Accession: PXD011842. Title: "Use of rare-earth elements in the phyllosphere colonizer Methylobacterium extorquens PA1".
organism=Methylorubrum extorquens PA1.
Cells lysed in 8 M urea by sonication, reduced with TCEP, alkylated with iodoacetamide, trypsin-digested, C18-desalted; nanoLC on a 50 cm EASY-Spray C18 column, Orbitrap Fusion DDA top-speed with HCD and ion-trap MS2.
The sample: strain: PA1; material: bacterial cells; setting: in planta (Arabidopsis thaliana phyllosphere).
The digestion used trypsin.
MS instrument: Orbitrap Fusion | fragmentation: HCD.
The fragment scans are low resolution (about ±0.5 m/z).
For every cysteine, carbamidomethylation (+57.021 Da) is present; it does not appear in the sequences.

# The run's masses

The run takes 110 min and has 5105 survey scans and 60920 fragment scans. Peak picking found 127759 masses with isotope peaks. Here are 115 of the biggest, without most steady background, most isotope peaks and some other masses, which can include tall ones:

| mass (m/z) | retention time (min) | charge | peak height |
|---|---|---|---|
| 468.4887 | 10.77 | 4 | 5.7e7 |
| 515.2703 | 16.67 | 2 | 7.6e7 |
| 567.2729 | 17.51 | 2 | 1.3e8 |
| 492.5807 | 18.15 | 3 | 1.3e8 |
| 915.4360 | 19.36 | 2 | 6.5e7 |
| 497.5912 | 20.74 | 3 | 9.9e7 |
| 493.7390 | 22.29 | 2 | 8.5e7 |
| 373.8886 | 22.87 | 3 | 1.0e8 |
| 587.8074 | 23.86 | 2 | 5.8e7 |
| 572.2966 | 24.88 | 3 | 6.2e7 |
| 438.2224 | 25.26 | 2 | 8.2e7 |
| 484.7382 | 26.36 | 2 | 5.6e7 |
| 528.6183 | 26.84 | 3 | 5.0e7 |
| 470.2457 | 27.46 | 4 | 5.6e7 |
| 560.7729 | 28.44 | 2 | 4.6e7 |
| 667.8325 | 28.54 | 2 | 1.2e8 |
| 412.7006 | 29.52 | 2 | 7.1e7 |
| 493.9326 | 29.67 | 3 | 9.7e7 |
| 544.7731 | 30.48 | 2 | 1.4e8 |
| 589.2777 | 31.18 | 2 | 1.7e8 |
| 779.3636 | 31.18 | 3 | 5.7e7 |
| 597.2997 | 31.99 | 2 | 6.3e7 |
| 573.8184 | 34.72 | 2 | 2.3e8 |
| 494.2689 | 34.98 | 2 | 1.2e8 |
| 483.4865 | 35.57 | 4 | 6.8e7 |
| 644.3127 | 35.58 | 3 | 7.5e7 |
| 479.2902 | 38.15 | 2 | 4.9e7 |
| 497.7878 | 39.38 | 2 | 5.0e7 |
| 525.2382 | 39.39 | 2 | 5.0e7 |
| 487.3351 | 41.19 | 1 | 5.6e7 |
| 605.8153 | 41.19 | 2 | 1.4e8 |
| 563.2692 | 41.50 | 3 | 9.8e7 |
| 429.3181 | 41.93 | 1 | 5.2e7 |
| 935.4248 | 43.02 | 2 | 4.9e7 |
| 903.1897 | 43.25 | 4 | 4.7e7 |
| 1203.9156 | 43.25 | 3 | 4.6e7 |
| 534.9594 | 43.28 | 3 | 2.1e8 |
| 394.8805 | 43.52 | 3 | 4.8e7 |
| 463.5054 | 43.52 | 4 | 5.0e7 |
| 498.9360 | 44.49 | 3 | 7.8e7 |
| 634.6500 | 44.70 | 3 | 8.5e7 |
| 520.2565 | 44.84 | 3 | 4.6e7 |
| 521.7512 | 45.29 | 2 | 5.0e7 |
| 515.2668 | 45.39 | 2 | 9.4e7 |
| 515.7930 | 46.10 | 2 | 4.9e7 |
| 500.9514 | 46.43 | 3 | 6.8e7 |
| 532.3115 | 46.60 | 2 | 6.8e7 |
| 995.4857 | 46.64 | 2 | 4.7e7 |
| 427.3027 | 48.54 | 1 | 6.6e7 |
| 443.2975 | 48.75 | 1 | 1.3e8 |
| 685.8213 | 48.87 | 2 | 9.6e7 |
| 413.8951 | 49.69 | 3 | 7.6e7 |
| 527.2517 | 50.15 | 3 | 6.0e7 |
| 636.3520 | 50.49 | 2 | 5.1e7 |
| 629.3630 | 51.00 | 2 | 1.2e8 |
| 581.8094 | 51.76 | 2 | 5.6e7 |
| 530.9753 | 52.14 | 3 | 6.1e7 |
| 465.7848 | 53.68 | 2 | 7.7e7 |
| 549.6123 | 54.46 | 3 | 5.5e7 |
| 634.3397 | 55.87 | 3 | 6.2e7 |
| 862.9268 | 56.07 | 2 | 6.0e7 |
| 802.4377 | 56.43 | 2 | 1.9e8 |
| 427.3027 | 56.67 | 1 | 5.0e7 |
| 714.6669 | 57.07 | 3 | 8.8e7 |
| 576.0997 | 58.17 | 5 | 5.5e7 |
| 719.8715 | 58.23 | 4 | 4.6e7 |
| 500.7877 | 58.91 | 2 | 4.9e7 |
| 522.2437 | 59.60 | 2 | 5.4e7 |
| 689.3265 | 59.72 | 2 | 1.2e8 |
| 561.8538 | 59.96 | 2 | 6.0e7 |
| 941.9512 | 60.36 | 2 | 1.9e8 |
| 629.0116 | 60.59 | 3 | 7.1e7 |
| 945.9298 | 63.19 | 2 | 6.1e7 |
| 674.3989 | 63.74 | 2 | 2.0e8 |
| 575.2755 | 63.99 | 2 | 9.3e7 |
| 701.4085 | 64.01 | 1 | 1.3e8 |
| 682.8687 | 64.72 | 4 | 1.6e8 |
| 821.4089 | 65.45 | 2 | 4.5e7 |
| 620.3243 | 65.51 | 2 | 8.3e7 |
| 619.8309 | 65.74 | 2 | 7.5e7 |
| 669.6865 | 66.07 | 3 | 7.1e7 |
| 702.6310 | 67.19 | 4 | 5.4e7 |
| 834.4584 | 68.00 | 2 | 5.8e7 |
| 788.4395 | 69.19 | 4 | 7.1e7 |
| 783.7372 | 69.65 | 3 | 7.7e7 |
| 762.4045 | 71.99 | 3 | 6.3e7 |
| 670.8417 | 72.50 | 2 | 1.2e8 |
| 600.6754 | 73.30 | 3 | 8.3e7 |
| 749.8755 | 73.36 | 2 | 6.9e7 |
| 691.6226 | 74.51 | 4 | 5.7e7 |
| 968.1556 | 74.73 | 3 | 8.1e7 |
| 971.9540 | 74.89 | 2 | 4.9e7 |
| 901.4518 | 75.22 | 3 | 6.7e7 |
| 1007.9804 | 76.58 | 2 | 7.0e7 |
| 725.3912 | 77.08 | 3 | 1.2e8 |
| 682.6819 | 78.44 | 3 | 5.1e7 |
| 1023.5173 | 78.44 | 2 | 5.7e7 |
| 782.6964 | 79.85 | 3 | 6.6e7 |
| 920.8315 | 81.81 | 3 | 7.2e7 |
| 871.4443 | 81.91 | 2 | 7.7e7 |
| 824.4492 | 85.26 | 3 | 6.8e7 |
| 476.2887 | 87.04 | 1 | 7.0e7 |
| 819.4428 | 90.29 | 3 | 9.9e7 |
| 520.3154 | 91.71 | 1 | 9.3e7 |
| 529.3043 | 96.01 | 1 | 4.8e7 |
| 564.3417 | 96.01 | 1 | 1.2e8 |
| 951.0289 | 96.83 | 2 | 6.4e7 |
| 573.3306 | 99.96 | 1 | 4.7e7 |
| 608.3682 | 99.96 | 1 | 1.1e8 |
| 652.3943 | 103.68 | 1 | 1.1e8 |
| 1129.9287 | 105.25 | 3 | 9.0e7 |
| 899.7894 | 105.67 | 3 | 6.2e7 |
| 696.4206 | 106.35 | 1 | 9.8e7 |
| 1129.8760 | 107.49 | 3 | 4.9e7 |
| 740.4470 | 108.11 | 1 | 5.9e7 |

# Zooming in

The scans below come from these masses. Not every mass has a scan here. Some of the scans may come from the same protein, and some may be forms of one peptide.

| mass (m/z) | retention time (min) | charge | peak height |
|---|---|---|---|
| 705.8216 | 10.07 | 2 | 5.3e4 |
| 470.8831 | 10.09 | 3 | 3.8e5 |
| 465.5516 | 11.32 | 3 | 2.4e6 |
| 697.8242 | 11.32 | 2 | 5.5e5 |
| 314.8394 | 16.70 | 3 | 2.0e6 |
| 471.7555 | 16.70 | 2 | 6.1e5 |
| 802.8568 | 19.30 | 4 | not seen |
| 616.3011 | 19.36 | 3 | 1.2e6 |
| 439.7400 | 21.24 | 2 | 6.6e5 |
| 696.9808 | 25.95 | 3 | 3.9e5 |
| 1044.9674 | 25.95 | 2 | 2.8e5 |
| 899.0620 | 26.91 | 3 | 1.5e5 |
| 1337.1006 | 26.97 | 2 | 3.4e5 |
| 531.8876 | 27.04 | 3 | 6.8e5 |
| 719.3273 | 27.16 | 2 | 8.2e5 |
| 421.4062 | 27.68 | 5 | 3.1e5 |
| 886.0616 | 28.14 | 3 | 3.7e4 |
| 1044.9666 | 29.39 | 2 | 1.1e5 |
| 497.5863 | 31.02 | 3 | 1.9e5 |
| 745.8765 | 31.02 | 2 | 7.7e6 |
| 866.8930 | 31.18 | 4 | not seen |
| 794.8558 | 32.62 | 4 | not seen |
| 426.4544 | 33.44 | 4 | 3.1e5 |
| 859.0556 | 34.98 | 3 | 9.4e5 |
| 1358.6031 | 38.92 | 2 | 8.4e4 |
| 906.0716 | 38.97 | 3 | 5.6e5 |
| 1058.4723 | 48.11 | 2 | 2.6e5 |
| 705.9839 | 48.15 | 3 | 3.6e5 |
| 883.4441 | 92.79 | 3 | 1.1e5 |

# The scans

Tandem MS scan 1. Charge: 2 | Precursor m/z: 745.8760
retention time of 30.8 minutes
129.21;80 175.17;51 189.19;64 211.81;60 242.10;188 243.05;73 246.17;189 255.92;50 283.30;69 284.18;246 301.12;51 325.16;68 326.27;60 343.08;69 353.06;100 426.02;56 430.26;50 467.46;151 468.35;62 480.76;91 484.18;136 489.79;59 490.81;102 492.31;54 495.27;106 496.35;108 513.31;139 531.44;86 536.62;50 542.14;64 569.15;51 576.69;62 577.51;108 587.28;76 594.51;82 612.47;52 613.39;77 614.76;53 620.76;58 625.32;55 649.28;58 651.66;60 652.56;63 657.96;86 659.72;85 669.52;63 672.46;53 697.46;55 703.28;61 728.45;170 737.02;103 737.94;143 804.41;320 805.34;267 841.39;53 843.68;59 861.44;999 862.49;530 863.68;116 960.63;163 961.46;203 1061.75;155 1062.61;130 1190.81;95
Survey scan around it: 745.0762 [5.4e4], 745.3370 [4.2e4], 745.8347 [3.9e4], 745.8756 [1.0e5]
Annotation:
175.17 → y1 +R
246.17 → y2 +A
804.41 → y8
861.44 → y9 +G
960.63 → y10 +V
480.76 → y10^2
189.19 → b2 +ST
284.18 → b3-H2O
513.31 → b5-H2O
612.47 → b6-H2O
613.39 → b6-NH3
669.52 → b7-H2O
531.44 → b5 or y11^2
737.02 → parent-H2O^2
862.49 → y9 M+1
Putative peptide: STIQTVGPSATSDAR (prob. 99%)
Protein: DUF485 domain-containing protein (KEC54_14485, A0A2N9ARI5, Methylorubrum extorquens)

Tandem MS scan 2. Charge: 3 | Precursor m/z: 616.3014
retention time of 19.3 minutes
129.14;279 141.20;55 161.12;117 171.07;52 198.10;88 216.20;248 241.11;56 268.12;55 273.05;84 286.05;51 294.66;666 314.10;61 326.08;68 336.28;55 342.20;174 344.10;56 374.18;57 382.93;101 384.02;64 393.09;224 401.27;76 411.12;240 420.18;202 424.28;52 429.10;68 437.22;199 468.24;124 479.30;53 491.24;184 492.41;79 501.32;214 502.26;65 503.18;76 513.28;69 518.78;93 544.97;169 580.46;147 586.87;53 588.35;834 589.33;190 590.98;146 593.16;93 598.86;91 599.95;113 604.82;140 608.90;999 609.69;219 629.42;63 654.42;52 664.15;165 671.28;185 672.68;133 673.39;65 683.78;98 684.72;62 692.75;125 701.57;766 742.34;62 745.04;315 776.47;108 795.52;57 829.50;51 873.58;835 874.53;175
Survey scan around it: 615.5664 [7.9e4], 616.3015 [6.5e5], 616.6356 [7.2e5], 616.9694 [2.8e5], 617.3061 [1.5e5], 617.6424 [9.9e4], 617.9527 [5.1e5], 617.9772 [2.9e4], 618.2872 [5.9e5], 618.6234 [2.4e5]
Annotation:
420.18 → y4
491.24 → y5 +A
588.35 → y6 +P
294.66 → y6^2
776.47 → y8 +ST
873.58 → y9 +P
437.22 → y9^2
501.32 → y10^2 +K
544.97 → y11^2 +S
580.46 → y12^2 +A
608.90 → y13^2 +G
701.57 → y15^2 +GQ
468.24 → y15^3
745.04 → y16^2 +S
795.52 → y17^2 +T
503.18 → b5
599.95 → y13-H2O^2
241.11 → b2-NH3
342.20 → b3-NH3
742.34 → b8-NH3
671.28 → b7-NH3 or y7-H2O
492.41 → y5 M+1
589.33 → y6 M+1
874.53 → y9 M+1
Putative peptide: QETSGQGASKPSTPAGTSR (prob. 99%)
Protein: Lipoprotein (KEC54_19145, A0AAX3WDE1, Methylorubrum extorquens)

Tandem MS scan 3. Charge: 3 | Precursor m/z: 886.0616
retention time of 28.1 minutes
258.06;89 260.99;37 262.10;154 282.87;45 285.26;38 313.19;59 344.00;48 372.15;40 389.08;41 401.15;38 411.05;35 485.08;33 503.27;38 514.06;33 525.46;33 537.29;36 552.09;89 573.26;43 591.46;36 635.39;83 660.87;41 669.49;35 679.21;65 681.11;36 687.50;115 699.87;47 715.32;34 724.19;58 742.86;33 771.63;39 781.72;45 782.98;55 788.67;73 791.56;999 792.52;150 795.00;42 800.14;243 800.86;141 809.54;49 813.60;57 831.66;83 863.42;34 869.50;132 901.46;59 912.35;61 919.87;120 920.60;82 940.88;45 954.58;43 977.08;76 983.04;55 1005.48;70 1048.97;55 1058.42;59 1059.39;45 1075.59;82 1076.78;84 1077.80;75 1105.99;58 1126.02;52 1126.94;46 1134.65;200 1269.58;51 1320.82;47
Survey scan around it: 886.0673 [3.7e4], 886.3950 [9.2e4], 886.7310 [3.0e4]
Annotation:
262.10 → y2 +SR
901.46 → y8
1269.58 → y12
635.39 → y12^2
791.56 → y16^2
919.87 → y19^2 +TGV
977.08 → y20^2 +N
1005.48 → y21^2 +G
1048.97 → y22^2 +S
1105.99 → y24^2 +GG
1134.65 → y25^2 +G
800.86 → y26^3 +M
258.06 → b3 +AGE
389.08 → b4 +M
503.27 → b6 +GG
1075.59 → b13
1076.78 → b25^2
1058.42 → b13-NH3
869.50 → y18^2 or b21-H2O^2
1059.39 → b13-NH3 M+1
Putative peptide: AGEMGGGSGNTGVPGASPAAEGN(-17.03)KNQDSR (prob. 30%); alternatively AGEMGGGSGNTGVPGASPAAEGNKN(-17.03)QDSR (prob. 30%); alternatively AGEMGGGSGNTGVPGASPAAEGNKNQ(-17.03)DSR (prob. 10%); alternatively something else (prob. 30%)
Localization is not certain.
Protein: Lipoprotein (KEC54_19145, A0AAX3WDE1, Methylorubrum extorquens), if the peptide is right

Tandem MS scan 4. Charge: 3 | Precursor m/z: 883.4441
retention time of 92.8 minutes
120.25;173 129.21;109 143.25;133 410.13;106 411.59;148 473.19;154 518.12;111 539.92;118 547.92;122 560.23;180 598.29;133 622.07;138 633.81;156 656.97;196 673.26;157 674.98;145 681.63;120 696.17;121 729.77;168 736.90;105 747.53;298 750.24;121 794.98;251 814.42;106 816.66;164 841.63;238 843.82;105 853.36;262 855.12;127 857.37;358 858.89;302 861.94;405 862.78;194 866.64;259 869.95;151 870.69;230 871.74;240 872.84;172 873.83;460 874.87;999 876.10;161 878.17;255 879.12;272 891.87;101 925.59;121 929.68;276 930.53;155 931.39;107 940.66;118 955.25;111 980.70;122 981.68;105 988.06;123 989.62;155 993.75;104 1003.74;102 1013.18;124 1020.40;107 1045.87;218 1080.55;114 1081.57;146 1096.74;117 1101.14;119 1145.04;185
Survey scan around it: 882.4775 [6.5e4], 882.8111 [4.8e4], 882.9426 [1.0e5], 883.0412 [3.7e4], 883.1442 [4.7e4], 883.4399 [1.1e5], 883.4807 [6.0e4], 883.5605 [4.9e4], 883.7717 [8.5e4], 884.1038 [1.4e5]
Annotation: no ion series assigned
Putative peptide: none found

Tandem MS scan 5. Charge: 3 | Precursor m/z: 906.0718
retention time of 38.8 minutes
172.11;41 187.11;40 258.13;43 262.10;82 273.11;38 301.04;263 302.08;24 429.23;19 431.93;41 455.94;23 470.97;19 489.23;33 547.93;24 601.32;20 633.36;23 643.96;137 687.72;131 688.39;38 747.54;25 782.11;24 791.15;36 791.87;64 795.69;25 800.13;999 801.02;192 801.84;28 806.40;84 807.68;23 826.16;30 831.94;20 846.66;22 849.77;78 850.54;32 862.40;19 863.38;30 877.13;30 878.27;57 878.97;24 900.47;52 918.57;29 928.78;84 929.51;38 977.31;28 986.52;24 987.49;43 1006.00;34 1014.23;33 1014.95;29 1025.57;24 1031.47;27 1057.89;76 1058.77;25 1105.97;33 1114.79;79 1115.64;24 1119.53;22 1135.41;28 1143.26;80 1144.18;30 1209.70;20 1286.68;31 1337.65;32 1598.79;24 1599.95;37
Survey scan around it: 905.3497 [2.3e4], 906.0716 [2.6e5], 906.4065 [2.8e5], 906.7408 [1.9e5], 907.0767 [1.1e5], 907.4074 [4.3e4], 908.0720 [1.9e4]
Annotation:
262.10 → y2 +SR
918.57 → y8
1286.68 → y12
643.96 → y12^2
687.72 → y13^2 +S
1014.23 → y21^2
1114.79 → y24^2 +GGS
1143.26 → y25^2 +G
806.40 → y26^3 +M
172.11 → b2 +(+43.01)-AG
301.04 → b3 +E
489.23 → b5 +MG
273.11 → a3
800.13 → y16^2 or b19^2
928.78 → y19^2 or b22^2
Putative peptide: (+43.01)-AGEMGGGSGNTGVPGASPAAEGNKNQDSR (prob. 85%); alternatively something else (prob. 15%)
Protein: Lipoprotein (KEC54_19145, A0AAX3WDE1, Methylorubrum extorquens)

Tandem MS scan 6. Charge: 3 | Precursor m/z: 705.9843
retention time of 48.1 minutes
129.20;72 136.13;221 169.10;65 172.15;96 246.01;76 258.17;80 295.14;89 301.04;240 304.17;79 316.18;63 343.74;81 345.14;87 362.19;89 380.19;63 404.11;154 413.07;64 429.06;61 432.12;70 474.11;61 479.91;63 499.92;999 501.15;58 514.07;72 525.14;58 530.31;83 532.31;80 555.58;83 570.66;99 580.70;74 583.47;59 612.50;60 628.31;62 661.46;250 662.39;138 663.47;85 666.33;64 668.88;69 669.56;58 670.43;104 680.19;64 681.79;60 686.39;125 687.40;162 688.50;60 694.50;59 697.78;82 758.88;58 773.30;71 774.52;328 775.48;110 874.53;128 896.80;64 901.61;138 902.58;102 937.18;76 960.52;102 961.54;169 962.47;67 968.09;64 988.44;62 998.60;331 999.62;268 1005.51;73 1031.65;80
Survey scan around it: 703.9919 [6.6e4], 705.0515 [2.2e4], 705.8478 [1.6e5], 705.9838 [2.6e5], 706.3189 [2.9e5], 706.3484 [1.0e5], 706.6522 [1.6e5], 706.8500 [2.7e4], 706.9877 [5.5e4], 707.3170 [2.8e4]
Annotation:
295.14 → y6^2
686.39 → y7 +P
343.74 → y7^2
773.30 → y8 +S
901.61 → y10 +GA
998.60 → y11 +P
499.92 → y11^2
172.15 → b2 +(+43.01)-AG
301.04 → b3 +E
432.12 → b4 +M
129.20 → y1-H2O
902.58 → y10 M+1
999.62 → y11 M+1
Putative peptide: (+43.01)-AGEMGGGSGNTGVPGASPAAEGNK (prob. 40%); alternatively something else (prob. 60%)
Protein: Lipoprotein (KEC54_19145, A0AAX3WDE1, Methylorubrum extorquens), if the peptide is right

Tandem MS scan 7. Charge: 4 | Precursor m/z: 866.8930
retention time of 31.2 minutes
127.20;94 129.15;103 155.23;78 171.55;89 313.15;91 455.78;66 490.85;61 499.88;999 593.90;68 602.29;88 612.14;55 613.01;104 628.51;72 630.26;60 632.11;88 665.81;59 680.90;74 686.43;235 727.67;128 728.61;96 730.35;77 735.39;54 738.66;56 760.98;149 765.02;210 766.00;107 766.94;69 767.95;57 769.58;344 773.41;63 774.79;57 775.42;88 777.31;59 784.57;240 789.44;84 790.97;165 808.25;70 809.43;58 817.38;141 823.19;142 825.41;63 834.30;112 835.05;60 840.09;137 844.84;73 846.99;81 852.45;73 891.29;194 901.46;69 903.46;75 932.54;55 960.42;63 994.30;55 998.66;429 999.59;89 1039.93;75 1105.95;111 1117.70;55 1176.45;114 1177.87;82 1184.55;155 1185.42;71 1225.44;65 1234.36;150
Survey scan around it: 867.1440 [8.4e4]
Annotation:
686.43 → y7
773.41 → y8 +S
901.46 → y10 +GA
998.66 → y11 +P
499.88 → y11^2
628.51 → y14^2 +TGV
129.15 → b2 +AG
1117.70 → b12
760.98 → b16^2
825.41 → b17^2 +E
891.29 → b18^2 +M
1105.95 → b24^2
1184.55 → b26^2 +TG
1234.36 → b27^2 +V
823.19 → b27^3
903.46 → a10
999.59 → y11 M+1
Putative peptide: AGTAGEMQKGDAM(+15.99)KAGEMGGGSGNTGVPGASPAAEGNK (prob. 45%); alternatively AGTAGEM(+15.99)QKGDAMKAGEMGGGSGNTGVPGASPAAEGNK (prob. 25%); alternatively AGTAGEMQKGDAMKAGEM(+15.99)GGGSGNTGVPGASPAAEGNK (prob. 20%)
Localization is not certain.
Protein: Lipoprotein (KEC54_19145, A0AAX3WDE1, Methylorubrum extorquens)

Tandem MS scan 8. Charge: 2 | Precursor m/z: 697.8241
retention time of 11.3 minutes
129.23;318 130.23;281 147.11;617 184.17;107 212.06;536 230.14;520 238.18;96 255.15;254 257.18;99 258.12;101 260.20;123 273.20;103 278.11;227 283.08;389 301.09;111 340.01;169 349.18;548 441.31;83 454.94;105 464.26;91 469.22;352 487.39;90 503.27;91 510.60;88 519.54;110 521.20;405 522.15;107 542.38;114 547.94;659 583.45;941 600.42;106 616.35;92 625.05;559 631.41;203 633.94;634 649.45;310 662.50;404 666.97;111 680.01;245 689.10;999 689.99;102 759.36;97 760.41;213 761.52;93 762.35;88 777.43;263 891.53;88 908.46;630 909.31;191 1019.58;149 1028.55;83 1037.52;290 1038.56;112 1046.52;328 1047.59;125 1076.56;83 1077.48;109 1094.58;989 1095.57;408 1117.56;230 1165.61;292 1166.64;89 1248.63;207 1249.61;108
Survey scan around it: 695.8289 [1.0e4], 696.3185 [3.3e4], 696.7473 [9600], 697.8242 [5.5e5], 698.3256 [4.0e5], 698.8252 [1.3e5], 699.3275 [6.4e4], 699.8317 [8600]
Annotation:
147.11 → y1 +K
278.11 → y2 +M
349.18 → y3 +A
464.26 → y4 +D
521.20 → y5 +G
649.45 → y6 +K
777.43 → y7 +Q
908.46 → y8 +M
454.94 → y8^2
1037.52 → y9 +E
519.54 → y9^2
1094.58 → y10 +G
547.94 → y10^2
1165.61 → y11 +A
583.45 → y11^2
633.94 → y12^2 +T
662.50 → y13^2 +G
230.14 → b3 +AGT
301.09 → b4 +A
487.39 → b6 +GE
1046.52 → b11
1117.56 → b12 +A
260.20 → y2-H2O
503.27 → y5-H2O
631.41 → y6-H2O
760.41 → y7-NH3
1076.56 → y10-H2O
1077.48 → y10-NH3
212.06 → b3-H2O
469.22 → b6-H2O
1028.55 → b11-H2O
273.20 → a4
129.23 → b2 or y1-H2O
625.05 → b13^2 or y12-H2O^2
1248.63 → b13 or y12-H2O
689.10 → parent-H2O^2
522.15 → y5 M+1
761.52 → y7-NH3 M+1
909.31 → y8 M+1
1038.56 → y9 M+1
1047.59 → b11 M+1
1095.57 → y10 M+1
1166.64 → y11 M+1
Putative peptide: AGTAGEMQKGDAMK (prob. 99%)
Protein: Lipoprotein (KEC54_19145, A0AAX3WDE1, Methylorubrum extorquens)

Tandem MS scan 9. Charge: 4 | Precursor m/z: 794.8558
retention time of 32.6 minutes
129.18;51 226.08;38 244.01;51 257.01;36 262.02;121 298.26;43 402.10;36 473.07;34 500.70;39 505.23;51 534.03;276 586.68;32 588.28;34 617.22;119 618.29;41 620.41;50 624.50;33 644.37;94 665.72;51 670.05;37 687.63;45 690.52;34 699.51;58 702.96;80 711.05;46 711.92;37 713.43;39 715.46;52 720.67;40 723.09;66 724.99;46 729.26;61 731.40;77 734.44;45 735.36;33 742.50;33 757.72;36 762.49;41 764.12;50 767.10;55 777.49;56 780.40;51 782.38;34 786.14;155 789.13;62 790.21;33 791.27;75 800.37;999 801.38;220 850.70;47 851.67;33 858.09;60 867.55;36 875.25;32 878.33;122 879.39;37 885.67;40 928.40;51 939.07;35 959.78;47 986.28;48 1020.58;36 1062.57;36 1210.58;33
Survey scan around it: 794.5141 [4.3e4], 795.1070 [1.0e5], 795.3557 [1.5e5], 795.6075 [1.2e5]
Annotation:
262.02 → y2 +SR
505.23 → y4 +QD
644.37 → y12^2
800.37 → y16^2
878.33 → y18^2 +GV
1062.57 → b12
226.08 → b3-H2O
Putative peptide: GDAMKAGEMGGGSGNTGVPGASPAAEGNKN(+0.98)QDSR (prob. 75%); alternatively GDAMKAGEMGGGSGNTGVPGASPAAEGN(+0.98)KNQDSR (prob. 5%); alternatively something else (prob. 20%)
Localization is not certain.
Protein: Lipoprotein (KEC54_19145, A0AAX3WDE1, Methylorubrum extorquens)

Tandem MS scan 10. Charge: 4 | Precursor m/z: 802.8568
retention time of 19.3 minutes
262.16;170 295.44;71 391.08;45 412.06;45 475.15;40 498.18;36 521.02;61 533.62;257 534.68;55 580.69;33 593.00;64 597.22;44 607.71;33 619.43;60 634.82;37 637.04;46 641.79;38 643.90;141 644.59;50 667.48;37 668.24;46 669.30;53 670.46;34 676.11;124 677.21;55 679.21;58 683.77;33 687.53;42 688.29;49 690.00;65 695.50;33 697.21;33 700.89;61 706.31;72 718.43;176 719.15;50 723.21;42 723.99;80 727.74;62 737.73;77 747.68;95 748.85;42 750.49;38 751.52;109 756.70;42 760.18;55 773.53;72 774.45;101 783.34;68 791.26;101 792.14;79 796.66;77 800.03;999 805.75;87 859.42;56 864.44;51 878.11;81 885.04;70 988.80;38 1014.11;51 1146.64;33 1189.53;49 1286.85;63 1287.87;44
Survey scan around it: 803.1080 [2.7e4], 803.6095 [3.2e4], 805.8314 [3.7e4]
Annotation:
262.16 → y2 +SR
619.43 → y5 +NQD
1189.53 → y11
643.90 → y12^2 +P
751.52 → y15^2 +GAS
800.03 → y16^2 +P
878.11 → y18^2 +GV
1014.11 → y21^2 +GNT
805.75 → b18^2
774.45 → b8-H2O
718.43 → b16-H2O^2 or y23-H2O^3
747.68 → y6 or b17-NH3^2
Putative peptide: GDSM(+15.99)KAGEMGGGSGNTGVPGASPAAEGNKNQDSR isolated at M+1 (prob. 50%); alternatively GDSMKAGEM(+15.99)GGGSGNTGVPGASPAAEGNKNQDSR isolated at M+1 (prob. 35%); alternatively something else (prob. 15%)
Localization is not certain.
Protein: a variant or close relative of Lipoprotein (KEC54_19145, A0AAX3WDE1, Methylorubrum extorquens)

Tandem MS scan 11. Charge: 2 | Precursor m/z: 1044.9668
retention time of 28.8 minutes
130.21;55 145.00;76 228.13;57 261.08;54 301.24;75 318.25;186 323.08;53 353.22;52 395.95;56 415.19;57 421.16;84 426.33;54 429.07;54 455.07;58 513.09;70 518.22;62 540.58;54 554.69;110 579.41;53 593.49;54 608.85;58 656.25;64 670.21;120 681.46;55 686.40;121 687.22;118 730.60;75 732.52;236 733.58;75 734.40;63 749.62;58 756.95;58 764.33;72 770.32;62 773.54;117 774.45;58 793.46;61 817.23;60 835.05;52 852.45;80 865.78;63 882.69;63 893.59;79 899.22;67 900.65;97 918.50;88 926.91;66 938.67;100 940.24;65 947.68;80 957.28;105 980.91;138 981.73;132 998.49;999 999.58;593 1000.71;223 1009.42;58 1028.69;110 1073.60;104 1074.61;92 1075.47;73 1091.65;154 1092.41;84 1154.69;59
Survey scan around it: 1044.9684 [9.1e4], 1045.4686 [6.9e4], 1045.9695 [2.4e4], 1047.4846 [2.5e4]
Annotation:
261.08 → y2 +NK
318.25 → y3 +G
518.22 → y5 +AE
686.40 → y7 +PA
773.54 → y8 +S
998.49 → y11 +PGA
1154.69 → y13 +GV
980.91 → y22^2
1091.65 → b13
130.21 → y1-NH3
301.24 → y3-NH3
817.23 → b10-NH3
918.50 → b11-NH3
1073.60 → b13-H2O
774.45 → y8 M+1
999.58 → y11 M+1
Putative peptide: AGEM(+15.99)GGGSGNTGVPGASPAAEGNK (prob. 90%)
Protein: Lipoprotein (KEC54_19145, A0AAX3WDE1, Methylorubrum extorquens)

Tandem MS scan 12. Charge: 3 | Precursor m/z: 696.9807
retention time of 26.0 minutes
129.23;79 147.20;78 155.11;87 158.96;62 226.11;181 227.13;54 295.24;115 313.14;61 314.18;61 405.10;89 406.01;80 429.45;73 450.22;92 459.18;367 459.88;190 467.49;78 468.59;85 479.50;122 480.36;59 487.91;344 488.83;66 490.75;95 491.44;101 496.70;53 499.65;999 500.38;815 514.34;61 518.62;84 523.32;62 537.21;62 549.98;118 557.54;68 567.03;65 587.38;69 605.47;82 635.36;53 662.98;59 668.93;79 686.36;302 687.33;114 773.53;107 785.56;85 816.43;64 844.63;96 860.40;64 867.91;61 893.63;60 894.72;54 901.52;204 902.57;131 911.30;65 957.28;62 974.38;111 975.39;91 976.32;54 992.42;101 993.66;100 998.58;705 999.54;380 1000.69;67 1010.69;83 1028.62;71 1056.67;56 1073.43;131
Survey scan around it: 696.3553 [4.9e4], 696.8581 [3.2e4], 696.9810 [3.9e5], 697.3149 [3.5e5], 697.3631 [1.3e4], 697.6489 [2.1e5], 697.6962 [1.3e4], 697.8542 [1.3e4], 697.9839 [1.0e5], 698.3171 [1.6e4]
The same neutral mass as scan 11, at another charge, but 3 min earlier. The peaks in common include that scan's y7, y8 and y11.
Annotation:
147.20 → y1 +K
295.24 → y6^2
686.36 → y7 +P
773.53 → y8 +S
844.63 → y9 +A
901.52 → y10 +G
998.58 → y11 +P
405.10 → b4
992.42 → b12
496.70 → b12^2
816.43 → b10-H2O
487.91 → b12-H2O^2
635.36 → a8
687.33 → y7 M+1
902.57 → y10 M+1
999.54 → y11 M+1
Putative peptide: AGEM(+15.99)GGGSGNTGVPGASPAAEGNK (prob. 99%)
Protein: Lipoprotein (KEC54_19145, A0AAX3WDE1, Methylorubrum extorquens)

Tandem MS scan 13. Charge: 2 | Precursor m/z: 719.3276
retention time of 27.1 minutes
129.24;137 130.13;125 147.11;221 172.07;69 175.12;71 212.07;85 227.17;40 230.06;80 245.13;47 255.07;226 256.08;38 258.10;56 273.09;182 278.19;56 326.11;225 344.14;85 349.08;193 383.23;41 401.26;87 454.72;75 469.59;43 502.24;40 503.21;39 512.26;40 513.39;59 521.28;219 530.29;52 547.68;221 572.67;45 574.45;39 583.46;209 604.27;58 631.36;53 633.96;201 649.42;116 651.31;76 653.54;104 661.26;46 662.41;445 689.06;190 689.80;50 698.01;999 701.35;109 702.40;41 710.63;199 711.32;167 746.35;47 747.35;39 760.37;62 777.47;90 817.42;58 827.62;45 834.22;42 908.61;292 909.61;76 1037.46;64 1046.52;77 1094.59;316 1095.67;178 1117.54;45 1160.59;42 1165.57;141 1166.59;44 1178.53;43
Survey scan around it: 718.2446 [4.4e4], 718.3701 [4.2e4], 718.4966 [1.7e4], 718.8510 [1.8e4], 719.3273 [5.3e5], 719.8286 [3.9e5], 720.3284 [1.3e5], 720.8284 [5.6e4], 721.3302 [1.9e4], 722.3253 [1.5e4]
Compared with scan 8, this peptide measures about 43.01 Da heavier. Shared peaks include that scan's y8, y9, y10, y10^2, y11, y11^2, y12^2 and y13^2. Moved by the same mass: that scan's b3 to 273.09, b4 to 344.14, b6 to 530.29, b12 to 1160.59.
Annotation:
147.11 → y1 +K
278.19 → y2 +M
521.28 → y5 +GDA
649.42 → y6 +K
777.47 → y7 +Q
908.61 → y8 +M
1037.46 → y9 +E
1094.59 → y10 +G
547.68 → y10^2
1165.57 → y11 +A
583.46 → y11^2
633.96 → y12^2 +T
662.41 → y13^2 +G
172.07 → b2 +(+43.01)-AG
273.09 → b3 +T
344.14 → b4 +A
401.26 → b5 +G
530.29 → b6 +E
661.26 → b7 +M
1160.59 → b12
129.24 → y1-H2O
631.36 → y6-H2O
760.37 → y7-NH3
653.54 → y13-H2O^2
255.07 → b3-H2O
326.11 → b4-H2O
383.23 → b5-H2O
512.26 → b6-H2O
245.13 → a3
502.24 → a6
710.63 → parent-H2O^2
909.61 → y8 M+1
1095.67 → y10 M+1
1166.59 → y11 M+1
Putative peptide: (+43.01)-AGTAGEMQKGDAMK (prob. 85%); alternatively something else (prob. 15%)
Protein: Lipoprotein (KEC54_19145, A0AAX3WDE1, Methylorubrum extorquens)

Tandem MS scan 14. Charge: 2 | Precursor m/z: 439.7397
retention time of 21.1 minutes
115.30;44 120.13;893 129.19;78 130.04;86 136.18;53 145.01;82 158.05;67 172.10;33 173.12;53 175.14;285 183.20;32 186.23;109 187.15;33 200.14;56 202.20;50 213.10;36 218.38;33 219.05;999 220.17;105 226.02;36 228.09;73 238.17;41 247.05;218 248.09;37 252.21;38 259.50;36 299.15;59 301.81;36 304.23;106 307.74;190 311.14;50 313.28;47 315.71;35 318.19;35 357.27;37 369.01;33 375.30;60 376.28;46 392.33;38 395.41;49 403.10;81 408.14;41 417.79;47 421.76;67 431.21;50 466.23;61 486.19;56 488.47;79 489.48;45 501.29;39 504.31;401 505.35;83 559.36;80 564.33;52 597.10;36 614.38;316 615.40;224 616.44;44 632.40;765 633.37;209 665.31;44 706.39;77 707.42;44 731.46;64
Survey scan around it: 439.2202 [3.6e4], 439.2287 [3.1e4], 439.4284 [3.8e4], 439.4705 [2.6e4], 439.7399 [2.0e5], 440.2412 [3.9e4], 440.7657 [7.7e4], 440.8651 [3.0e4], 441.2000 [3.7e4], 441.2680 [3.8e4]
Annotation:
175.14 → y1 +R
304.23 → y2 +E
403.10 → y3 +V
504.31 → y4 +T
632.40 → y5 +Q
731.46 → y6 +V
247.05 → b2 +FV
375.30 → b3 +Q
307.74 → y5-H2O^2
219.05 → a2
505.35 → y4 M+1
633.37 → y5 M+1
Putative peptide: FVQTVER (prob. 90%)

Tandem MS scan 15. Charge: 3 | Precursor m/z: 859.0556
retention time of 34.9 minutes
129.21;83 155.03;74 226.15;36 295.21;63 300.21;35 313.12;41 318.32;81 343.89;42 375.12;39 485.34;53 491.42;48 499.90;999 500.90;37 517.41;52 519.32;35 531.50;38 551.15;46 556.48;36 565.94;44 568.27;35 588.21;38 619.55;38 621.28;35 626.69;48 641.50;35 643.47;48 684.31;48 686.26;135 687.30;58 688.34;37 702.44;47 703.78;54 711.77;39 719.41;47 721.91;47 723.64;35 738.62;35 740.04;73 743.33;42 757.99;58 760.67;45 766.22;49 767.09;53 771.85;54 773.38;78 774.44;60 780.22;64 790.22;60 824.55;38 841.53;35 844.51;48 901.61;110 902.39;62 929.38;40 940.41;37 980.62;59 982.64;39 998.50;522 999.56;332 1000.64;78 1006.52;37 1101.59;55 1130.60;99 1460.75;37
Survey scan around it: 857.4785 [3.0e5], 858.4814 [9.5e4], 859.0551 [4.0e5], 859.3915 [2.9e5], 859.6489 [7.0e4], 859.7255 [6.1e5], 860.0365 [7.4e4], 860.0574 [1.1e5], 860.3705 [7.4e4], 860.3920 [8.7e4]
Relative to scan 12, the neutral mass is about 486.22 Da heavier. Shared peaks include that scan's y6^2, y7, y8, y9, y10 and y11. Shifted by that mass, divided by the ion's charge: scan 12's b12^2 to 740.04 (b17^2 here).
Annotation:
318.32 → y3 +GNK
295.21 → y6^2 +AAE
686.26 → y7 +P
343.89 → y7^2
773.38 → y8 +S
844.51 → y9 +A
901.61 → y10 +G
998.50 → y11 +P
499.90 → y11^2
375.12 → b4
740.04 → b17^2
129.21 → y1-H2O
300.21 → y3-H2O
155.03 → b2-H2O
226.15 → b3-H2O
743.33 → b8-NH3
687.30 → y7 M+1
999.56 → y11 M+1
Putative peptide: GDAMKAGEMGGGSGNTGVPGASPAAEGNK (prob. 90%)
Protein: Lipoprotein (KEC54_19145, A0AAX3WDE1, Methylorubrum extorquens)

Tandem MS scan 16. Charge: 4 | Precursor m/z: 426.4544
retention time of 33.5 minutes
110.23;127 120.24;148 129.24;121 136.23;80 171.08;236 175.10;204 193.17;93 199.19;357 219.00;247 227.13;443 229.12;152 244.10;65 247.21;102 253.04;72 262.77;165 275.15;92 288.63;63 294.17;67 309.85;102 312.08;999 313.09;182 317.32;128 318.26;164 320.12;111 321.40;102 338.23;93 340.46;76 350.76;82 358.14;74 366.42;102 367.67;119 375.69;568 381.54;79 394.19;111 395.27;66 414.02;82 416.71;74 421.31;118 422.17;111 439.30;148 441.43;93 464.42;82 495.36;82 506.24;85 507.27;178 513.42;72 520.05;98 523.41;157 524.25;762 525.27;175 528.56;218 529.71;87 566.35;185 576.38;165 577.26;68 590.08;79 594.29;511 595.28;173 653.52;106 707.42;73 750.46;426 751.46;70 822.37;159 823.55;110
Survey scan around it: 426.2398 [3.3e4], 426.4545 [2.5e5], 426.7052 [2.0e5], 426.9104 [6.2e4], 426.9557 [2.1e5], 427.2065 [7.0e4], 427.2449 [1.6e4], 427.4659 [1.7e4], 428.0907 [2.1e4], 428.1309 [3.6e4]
Annotation:
175.10 → y1 +R
312.08 → y2 +H
524.25 → y4 +PD
750.46 → y6 +PE
375.69 → y6^2
441.43 → y7^2 +M
338.23 → b3 +SLH
594.29 → b7
707.42 → b8 +L
822.37 → b9 +D
294.17 → y2-H2O
507.27 → y4-NH3
320.12 → b3-H2O
525.27 → y4 M+1
595.28 → b7 M+1
751.46 → y6 M+1
Putative peptide: SLHGAGALDMPEPDHR (prob. 99%)
Protein: DUF485 domain-containing protein (KEC54_14485, A0A2N9ARI5, Methylorubrum extorquens)

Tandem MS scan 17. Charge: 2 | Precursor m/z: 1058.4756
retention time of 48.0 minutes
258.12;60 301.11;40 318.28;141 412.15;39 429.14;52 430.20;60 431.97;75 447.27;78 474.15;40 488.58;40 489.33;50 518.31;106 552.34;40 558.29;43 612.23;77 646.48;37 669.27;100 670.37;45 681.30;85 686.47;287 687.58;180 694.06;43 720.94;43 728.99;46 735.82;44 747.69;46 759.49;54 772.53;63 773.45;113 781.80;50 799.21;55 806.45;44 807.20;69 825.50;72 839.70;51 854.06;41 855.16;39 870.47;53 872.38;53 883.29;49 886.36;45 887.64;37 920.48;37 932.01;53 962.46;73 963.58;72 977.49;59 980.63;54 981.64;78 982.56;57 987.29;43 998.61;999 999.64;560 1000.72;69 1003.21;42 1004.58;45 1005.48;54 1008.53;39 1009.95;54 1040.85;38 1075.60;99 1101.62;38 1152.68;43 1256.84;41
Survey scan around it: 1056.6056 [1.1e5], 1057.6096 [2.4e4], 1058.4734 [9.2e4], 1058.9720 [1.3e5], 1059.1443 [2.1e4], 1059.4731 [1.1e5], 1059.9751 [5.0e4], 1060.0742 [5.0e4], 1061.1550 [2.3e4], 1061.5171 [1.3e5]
Annotation:
318.28 → y3 +GNK
447.27 → y4 +E
518.31 → y5 +A
686.47 → y7 +PA
773.45 → y8 +S
998.61 → y11 +PGA
301.11 → b3 +(+43.01)-AGE
489.33 → b5 +MG
962.46 → b11
669.27 → y7-NH3
980.63 → y11-H2O
670.37 → y7-NH3 M+1
999.64 → y11 M+1
Putative peptide: (+43.01)-AGEMGGGSGNTGVPGASPAAEGNK (prob. 35%); alternatively something else (prob. 65%)
Protein: Lipoprotein (KEC54_19145, A0AAX3WDE1, Methylorubrum extorquens), if the peptide is right

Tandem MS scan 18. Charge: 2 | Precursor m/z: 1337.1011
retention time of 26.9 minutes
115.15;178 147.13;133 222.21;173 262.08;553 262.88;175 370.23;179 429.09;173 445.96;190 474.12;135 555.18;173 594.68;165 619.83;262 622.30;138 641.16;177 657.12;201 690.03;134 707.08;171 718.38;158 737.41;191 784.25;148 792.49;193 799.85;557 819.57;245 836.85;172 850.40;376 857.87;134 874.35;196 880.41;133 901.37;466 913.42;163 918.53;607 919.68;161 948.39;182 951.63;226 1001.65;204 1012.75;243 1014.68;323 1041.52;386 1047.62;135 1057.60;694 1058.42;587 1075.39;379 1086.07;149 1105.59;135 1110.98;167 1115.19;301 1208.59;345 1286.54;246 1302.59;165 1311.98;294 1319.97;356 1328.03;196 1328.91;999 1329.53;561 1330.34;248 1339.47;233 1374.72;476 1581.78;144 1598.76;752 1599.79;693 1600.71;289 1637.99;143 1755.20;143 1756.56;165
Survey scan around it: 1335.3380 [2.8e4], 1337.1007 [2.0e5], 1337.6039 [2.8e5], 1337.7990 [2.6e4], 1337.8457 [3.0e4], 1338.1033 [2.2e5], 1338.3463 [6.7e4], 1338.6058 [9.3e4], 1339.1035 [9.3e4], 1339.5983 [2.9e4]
Against scan 5, the neutral mass is about 43.01 Da lighter. The peaks in common include scan 5's y2, y8 and y12.
Annotation:
262.08 → y2 +SR
918.53 → y8
1286.54 → y12
1598.76 → y16
799.85 → y16^2
1057.60 → y22^2
1086.07 → y23^2 +G
1208.59 → y26^2 +MGG
1075.39 → b13
1105.59 → y24-H2O^2
429.09 → b5-NH3
948.39 → a12
901.37 → b11-H2O or y8-NH3
1328.03 → parent-H2O^2
1328.91 → parent-NH3^2
919.68 → y8 M+1
1599.79 → y16 M+1
Putative peptide: AGEMGGGSGNTGVPGASPAAEGNKNQDSR (prob. 90%)
Protein: Lipoprotein (KEC54_19145, A0AAX3WDE1, Methylorubrum extorquens)

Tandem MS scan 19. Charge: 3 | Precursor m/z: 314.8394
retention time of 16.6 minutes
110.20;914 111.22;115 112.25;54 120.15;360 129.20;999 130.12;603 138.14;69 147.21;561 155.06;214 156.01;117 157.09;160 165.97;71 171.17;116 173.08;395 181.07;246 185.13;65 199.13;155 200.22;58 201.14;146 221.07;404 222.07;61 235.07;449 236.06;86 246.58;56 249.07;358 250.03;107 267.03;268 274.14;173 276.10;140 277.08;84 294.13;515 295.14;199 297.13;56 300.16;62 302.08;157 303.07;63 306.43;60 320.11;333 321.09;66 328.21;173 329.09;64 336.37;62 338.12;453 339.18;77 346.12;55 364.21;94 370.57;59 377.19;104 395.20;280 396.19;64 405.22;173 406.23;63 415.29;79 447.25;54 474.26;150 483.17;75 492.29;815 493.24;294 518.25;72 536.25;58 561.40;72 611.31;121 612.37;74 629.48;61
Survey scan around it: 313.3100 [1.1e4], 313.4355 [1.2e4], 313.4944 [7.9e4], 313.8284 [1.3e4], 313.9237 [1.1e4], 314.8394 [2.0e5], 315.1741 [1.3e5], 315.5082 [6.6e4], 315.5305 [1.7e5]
Annotation:
147.21 → y1 +K
294.13 → y2 +F
395.20 → y3 +T
492.29 → y4 +P
629.48 → y5 +H
415.29 → y7^2 +AE
185.13 → b2 +IA
276.10 → y2-H2O
377.19 → y3-H2O
157.09 → a2
110.20 → H immonium
120.15 → F immonium
396.19 → y3 M+1
493.24 → y4 M+1
Putative peptide: IAEHPTFK (prob. 99%)
Protein: DUF485 domain-containing protein (KEC54_14485, A0A2N9ARI5, Methylorubrum extorquens)

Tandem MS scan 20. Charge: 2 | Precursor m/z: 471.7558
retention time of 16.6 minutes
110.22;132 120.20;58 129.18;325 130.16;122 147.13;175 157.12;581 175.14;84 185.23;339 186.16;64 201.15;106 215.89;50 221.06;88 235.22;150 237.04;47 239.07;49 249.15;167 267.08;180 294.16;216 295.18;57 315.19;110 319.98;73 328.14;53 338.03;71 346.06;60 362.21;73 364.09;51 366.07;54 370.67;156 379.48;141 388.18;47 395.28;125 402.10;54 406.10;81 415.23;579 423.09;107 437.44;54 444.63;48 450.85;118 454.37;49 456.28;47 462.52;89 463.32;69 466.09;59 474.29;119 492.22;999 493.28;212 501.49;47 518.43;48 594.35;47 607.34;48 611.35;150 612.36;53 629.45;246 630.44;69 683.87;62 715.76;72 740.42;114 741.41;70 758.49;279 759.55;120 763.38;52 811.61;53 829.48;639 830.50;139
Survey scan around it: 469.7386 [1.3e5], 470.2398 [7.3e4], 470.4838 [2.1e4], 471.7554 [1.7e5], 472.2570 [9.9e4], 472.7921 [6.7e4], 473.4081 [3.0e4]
Same neutral mass as scan 19, at another charge and at about the same time. Recurring here: scan 19's b2, y1, y2, y3, y4, y5 and y7^2.
Annotation:
147.13 → y1 +K
294.16 → y2 +F
395.28 → y3 +T
492.22 → y4 +P
629.45 → y5 +H
315.19 → y5^2
758.49 → y6 +E
829.48 → y7 +A
415.23 → y7^2
185.23 → b2 +IA
129.18 → y1-H2O
474.29 → y4-H2O
611.35 → y5-H2O
740.42 → y6-H2O
157.12 → a2
110.22 → H immonium
120.20 → F immonium
493.28 → y4 M+1
630.44 → y5 M+1
759.55 → y6 M+1
830.50 → y7 M+1
Putative peptide: IAEHPTFK (prob. 99%)
Protein: DUF485 domain-containing protein (KEC54_14485, A0A2N9ARI5, Methylorubrum extorquens)

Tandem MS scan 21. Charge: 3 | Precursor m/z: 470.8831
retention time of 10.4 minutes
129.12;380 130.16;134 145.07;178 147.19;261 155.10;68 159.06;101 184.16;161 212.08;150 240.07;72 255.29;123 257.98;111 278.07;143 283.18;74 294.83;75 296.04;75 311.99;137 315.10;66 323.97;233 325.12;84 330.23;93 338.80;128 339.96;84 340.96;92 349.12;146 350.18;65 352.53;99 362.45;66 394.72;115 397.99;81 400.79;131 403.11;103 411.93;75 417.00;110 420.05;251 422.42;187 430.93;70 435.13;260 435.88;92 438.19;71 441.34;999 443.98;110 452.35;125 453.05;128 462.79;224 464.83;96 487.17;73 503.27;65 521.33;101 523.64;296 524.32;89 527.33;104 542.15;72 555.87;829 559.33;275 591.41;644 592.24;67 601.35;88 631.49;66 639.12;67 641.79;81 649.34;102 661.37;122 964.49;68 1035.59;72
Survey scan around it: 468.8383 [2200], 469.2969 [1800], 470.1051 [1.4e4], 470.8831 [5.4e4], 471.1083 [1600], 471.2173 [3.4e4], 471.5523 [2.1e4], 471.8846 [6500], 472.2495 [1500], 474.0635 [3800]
Relative to scan 8, this peptide measures about 15.99 Da heavier. The peaks in common include that scan's b6, y1, y2, y3, y5 and y6. Shifted by that mass, divided by the ion's charge: that scan's y8^2 to 462.79, y9^2 to 527.33, y10^2 to 555.87, y11^2 to 591.41, y12^2 to 641.79.
Annotation:
147.19 → y1 +K
278.07 → y2 +M
349.12 → y3 +A
521.33 → y5 +GD
649.34 → y6 +K
462.79 → y8^2 +M(+15.99)Q
527.33 → y9^2 +E
555.87 → y10^2 +G
591.41 → y11^2 +A
394.72 → y11^3
641.79 → y12^2 +T
487.17 → b6
503.27 → y5-H2O
441.34 → y13-H2O^3
212.08 → b3-H2O
283.18 → b4-H2O
129.12 → b2 or y1-H2O
Putative peptide: AGTAGEM(+15.99)QKGDAMK (prob. 99%)
Protein: Lipoprotein (KEC54_19145, A0AAX3WDE1, Methylorubrum extorquens)

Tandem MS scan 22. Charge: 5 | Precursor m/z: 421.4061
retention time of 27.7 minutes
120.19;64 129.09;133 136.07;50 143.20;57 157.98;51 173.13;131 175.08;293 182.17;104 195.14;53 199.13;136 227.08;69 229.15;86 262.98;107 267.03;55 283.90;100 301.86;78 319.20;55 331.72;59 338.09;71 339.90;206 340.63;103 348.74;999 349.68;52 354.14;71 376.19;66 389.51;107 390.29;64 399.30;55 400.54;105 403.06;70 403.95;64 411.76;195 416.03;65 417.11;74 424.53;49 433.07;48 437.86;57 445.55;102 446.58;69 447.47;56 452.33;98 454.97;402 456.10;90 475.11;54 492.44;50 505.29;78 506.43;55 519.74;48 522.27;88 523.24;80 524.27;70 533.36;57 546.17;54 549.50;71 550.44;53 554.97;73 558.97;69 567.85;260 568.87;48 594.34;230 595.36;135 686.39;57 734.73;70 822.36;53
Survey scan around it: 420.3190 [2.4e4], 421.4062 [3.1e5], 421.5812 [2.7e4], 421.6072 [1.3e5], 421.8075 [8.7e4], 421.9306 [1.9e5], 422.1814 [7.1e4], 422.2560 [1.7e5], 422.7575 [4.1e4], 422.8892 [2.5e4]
Relative to scan 16, this peptide measures about 400.21 Da heavier. Recurring here: scan 16's b3, b7, b9 and y1.
Annotation:
175.08 → y1 +R
348.74 → y5^2
454.97 → y7^2 +PD
338.09 → b3 +SLH
594.34 → b7
822.36 → b9 +LD
411.76 → b9^2
173.13 → a2
567.85 → y9^2 or b16^3
Putative peptide: SLHGAGALDM(+15.99)PEPDHRLDR (prob. 99%)
Protein: DUF485 domain-containing protein (KEC54_14485, A0A2N9ARI5, Methylorubrum extorquens)

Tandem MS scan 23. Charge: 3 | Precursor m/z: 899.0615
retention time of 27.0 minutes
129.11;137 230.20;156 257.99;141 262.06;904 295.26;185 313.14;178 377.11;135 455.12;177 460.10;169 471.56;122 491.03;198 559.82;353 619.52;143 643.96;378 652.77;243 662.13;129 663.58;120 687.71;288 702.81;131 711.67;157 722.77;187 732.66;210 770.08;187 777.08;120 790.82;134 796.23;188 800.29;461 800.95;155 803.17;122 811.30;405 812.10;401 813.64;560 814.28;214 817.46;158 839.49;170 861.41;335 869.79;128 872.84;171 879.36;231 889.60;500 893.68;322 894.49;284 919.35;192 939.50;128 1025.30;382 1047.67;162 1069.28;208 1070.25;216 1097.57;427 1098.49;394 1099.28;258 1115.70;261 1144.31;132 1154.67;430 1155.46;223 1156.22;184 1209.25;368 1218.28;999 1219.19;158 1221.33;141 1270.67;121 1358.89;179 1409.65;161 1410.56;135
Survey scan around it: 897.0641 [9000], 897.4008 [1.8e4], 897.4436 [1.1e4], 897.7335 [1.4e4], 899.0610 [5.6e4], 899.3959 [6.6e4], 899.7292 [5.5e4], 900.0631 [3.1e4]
Annotation: no ion series assigned
Putative peptide: not identified

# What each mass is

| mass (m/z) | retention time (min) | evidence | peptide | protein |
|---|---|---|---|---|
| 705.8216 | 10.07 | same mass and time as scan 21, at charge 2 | AGTAGEM(+15.99)QKGDAMK | Lipoprotein (A0AAX3WDE1) |
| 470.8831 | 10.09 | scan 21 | AGTAGEM(+15.99)QKGDAMK | Lipoprotein (A0AAX3WDE1) |
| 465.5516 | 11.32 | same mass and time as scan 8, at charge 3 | AGTAGEMQKGDAMK | Lipoprotein (A0AAX3WDE1) |
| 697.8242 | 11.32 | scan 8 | AGTAGEMQKGDAMK | Lipoprotein (A0AAX3WDE1) |
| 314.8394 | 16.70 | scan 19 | IAEHPTFK | DUF485 domain-containing protein (A0A2N9ARI5) |
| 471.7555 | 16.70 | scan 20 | IAEHPTFK | DUF485 domain-containing protein (A0A2N9ARI5) |
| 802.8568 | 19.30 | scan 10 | GDSM(+15.99)KAGEMGGGSGNTGVPGASPAAEGNKNQDSR isolated at M+1 (site uncertain) | a variant or close relative of Lipoprotein (A0AAX3WDE1) |
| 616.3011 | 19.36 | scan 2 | QETSGQGASKPSTPAGTSR | Lipoprotein (A0AAX3WDE1) |
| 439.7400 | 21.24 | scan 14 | FVQTVER | - |
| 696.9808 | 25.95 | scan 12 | AGEM(+15.99)GGGSGNTGVPGASPAAEGNK | Lipoprotein (A0AAX3WDE1) |
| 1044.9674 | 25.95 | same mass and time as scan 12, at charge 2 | AGEM(+15.99)GGGSGNTGVPGASPAAEGNK | Lipoprotein (A0AAX3WDE1) |
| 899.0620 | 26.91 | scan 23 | no label | - |
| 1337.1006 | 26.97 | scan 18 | AGEMGGGSGNTGVPGASPAAEGNKNQDSR | Lipoprotein (A0AAX3WDE1) |
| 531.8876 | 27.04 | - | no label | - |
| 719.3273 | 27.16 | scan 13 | (+43.01)-AGTAGEMQKGDAMK | Lipoprotein (A0AAX3WDE1) |
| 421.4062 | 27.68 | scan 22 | SLHGAGALDM(+15.99)PEPDHRLDR | DUF485 domain-containing protein (A0A2N9ARI5) |
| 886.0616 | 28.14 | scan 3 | AGEMGGGSGNTGVPGASPAAEGN(-17.03)KNQDSR (only a guess) | Lipoprotein (A0AAX3WDE1), if the peptide is right |
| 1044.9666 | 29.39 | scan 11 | AGEM(+15.99)GGGSGNTGVPGASPAAEGNK | Lipoprotein (A0AAX3WDE1) |
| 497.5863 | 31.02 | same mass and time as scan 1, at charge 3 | STIQTVGPSATSDAR | DUF485 domain-containing protein (A0A2N9ARI5) |
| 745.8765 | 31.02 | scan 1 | STIQTVGPSATSDAR | DUF485 domain-containing protein (A0A2N9ARI5) |
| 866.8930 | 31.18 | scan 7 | AGTAGEMQKGDAM(+15.99)KAGEMGGGSGNTGVPGASPAAEGNK (site uncertain) | Lipoprotein (A0AAX3WDE1) |
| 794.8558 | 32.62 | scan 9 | GDAMKAGEMGGGSGNTGVPGASPAAEGNKN(+0.98)QDSR (site uncertain) | Lipoprotein (A0AAX3WDE1) |
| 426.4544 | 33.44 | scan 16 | SLHGAGALDMPEPDHR | DUF485 domain-containing protein (A0A2N9ARI5) |
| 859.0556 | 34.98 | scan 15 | GDAMKAGEMGGGSGNTGVPGASPAAEGNK | Lipoprotein (A0AAX3WDE1) |
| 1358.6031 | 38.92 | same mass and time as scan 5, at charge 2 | (+43.01)-AGEMGGGSGNTGVPGASPAAEGNKNQDSR | Lipoprotein (A0AAX3WDE1) |
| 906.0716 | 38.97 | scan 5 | (+43.01)-AGEMGGGSGNTGVPGASPAAEGNKNQDSR | Lipoprotein (A0AAX3WDE1) |
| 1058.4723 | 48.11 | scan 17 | (+43.01)-AGEMGGGSGNTGVPGASPAAEGNK (only a guess) | Lipoprotein (A0AAX3WDE1), if the peptide is right |
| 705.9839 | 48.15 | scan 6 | (+43.01)-AGEMGGGSGNTGVPGASPAAEGNK (only a guess) | Lipoprotein (A0AAX3WDE1), if the peptide is right |
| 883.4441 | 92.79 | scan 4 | no label | - |

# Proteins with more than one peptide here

- Scans 1, 16, 19, 20 and 22: 4 peptides of DUF485 domain-containing protein (KEC54_14485, A0A2N9ARI5, Methylorubrum extorquens). These scans cover residues 2-43 of its 128 residues.
- Scans 2, 5, 7, 8, 9, 10, 11, 12, 13, 15, 18 and 21: 8 peptides of Lipoprotein (KEC54_19145, A0AAX3WDE1, Methylorubrum extorquens) or of its close relatives. Scans 3, 6 and 17 may belong here too.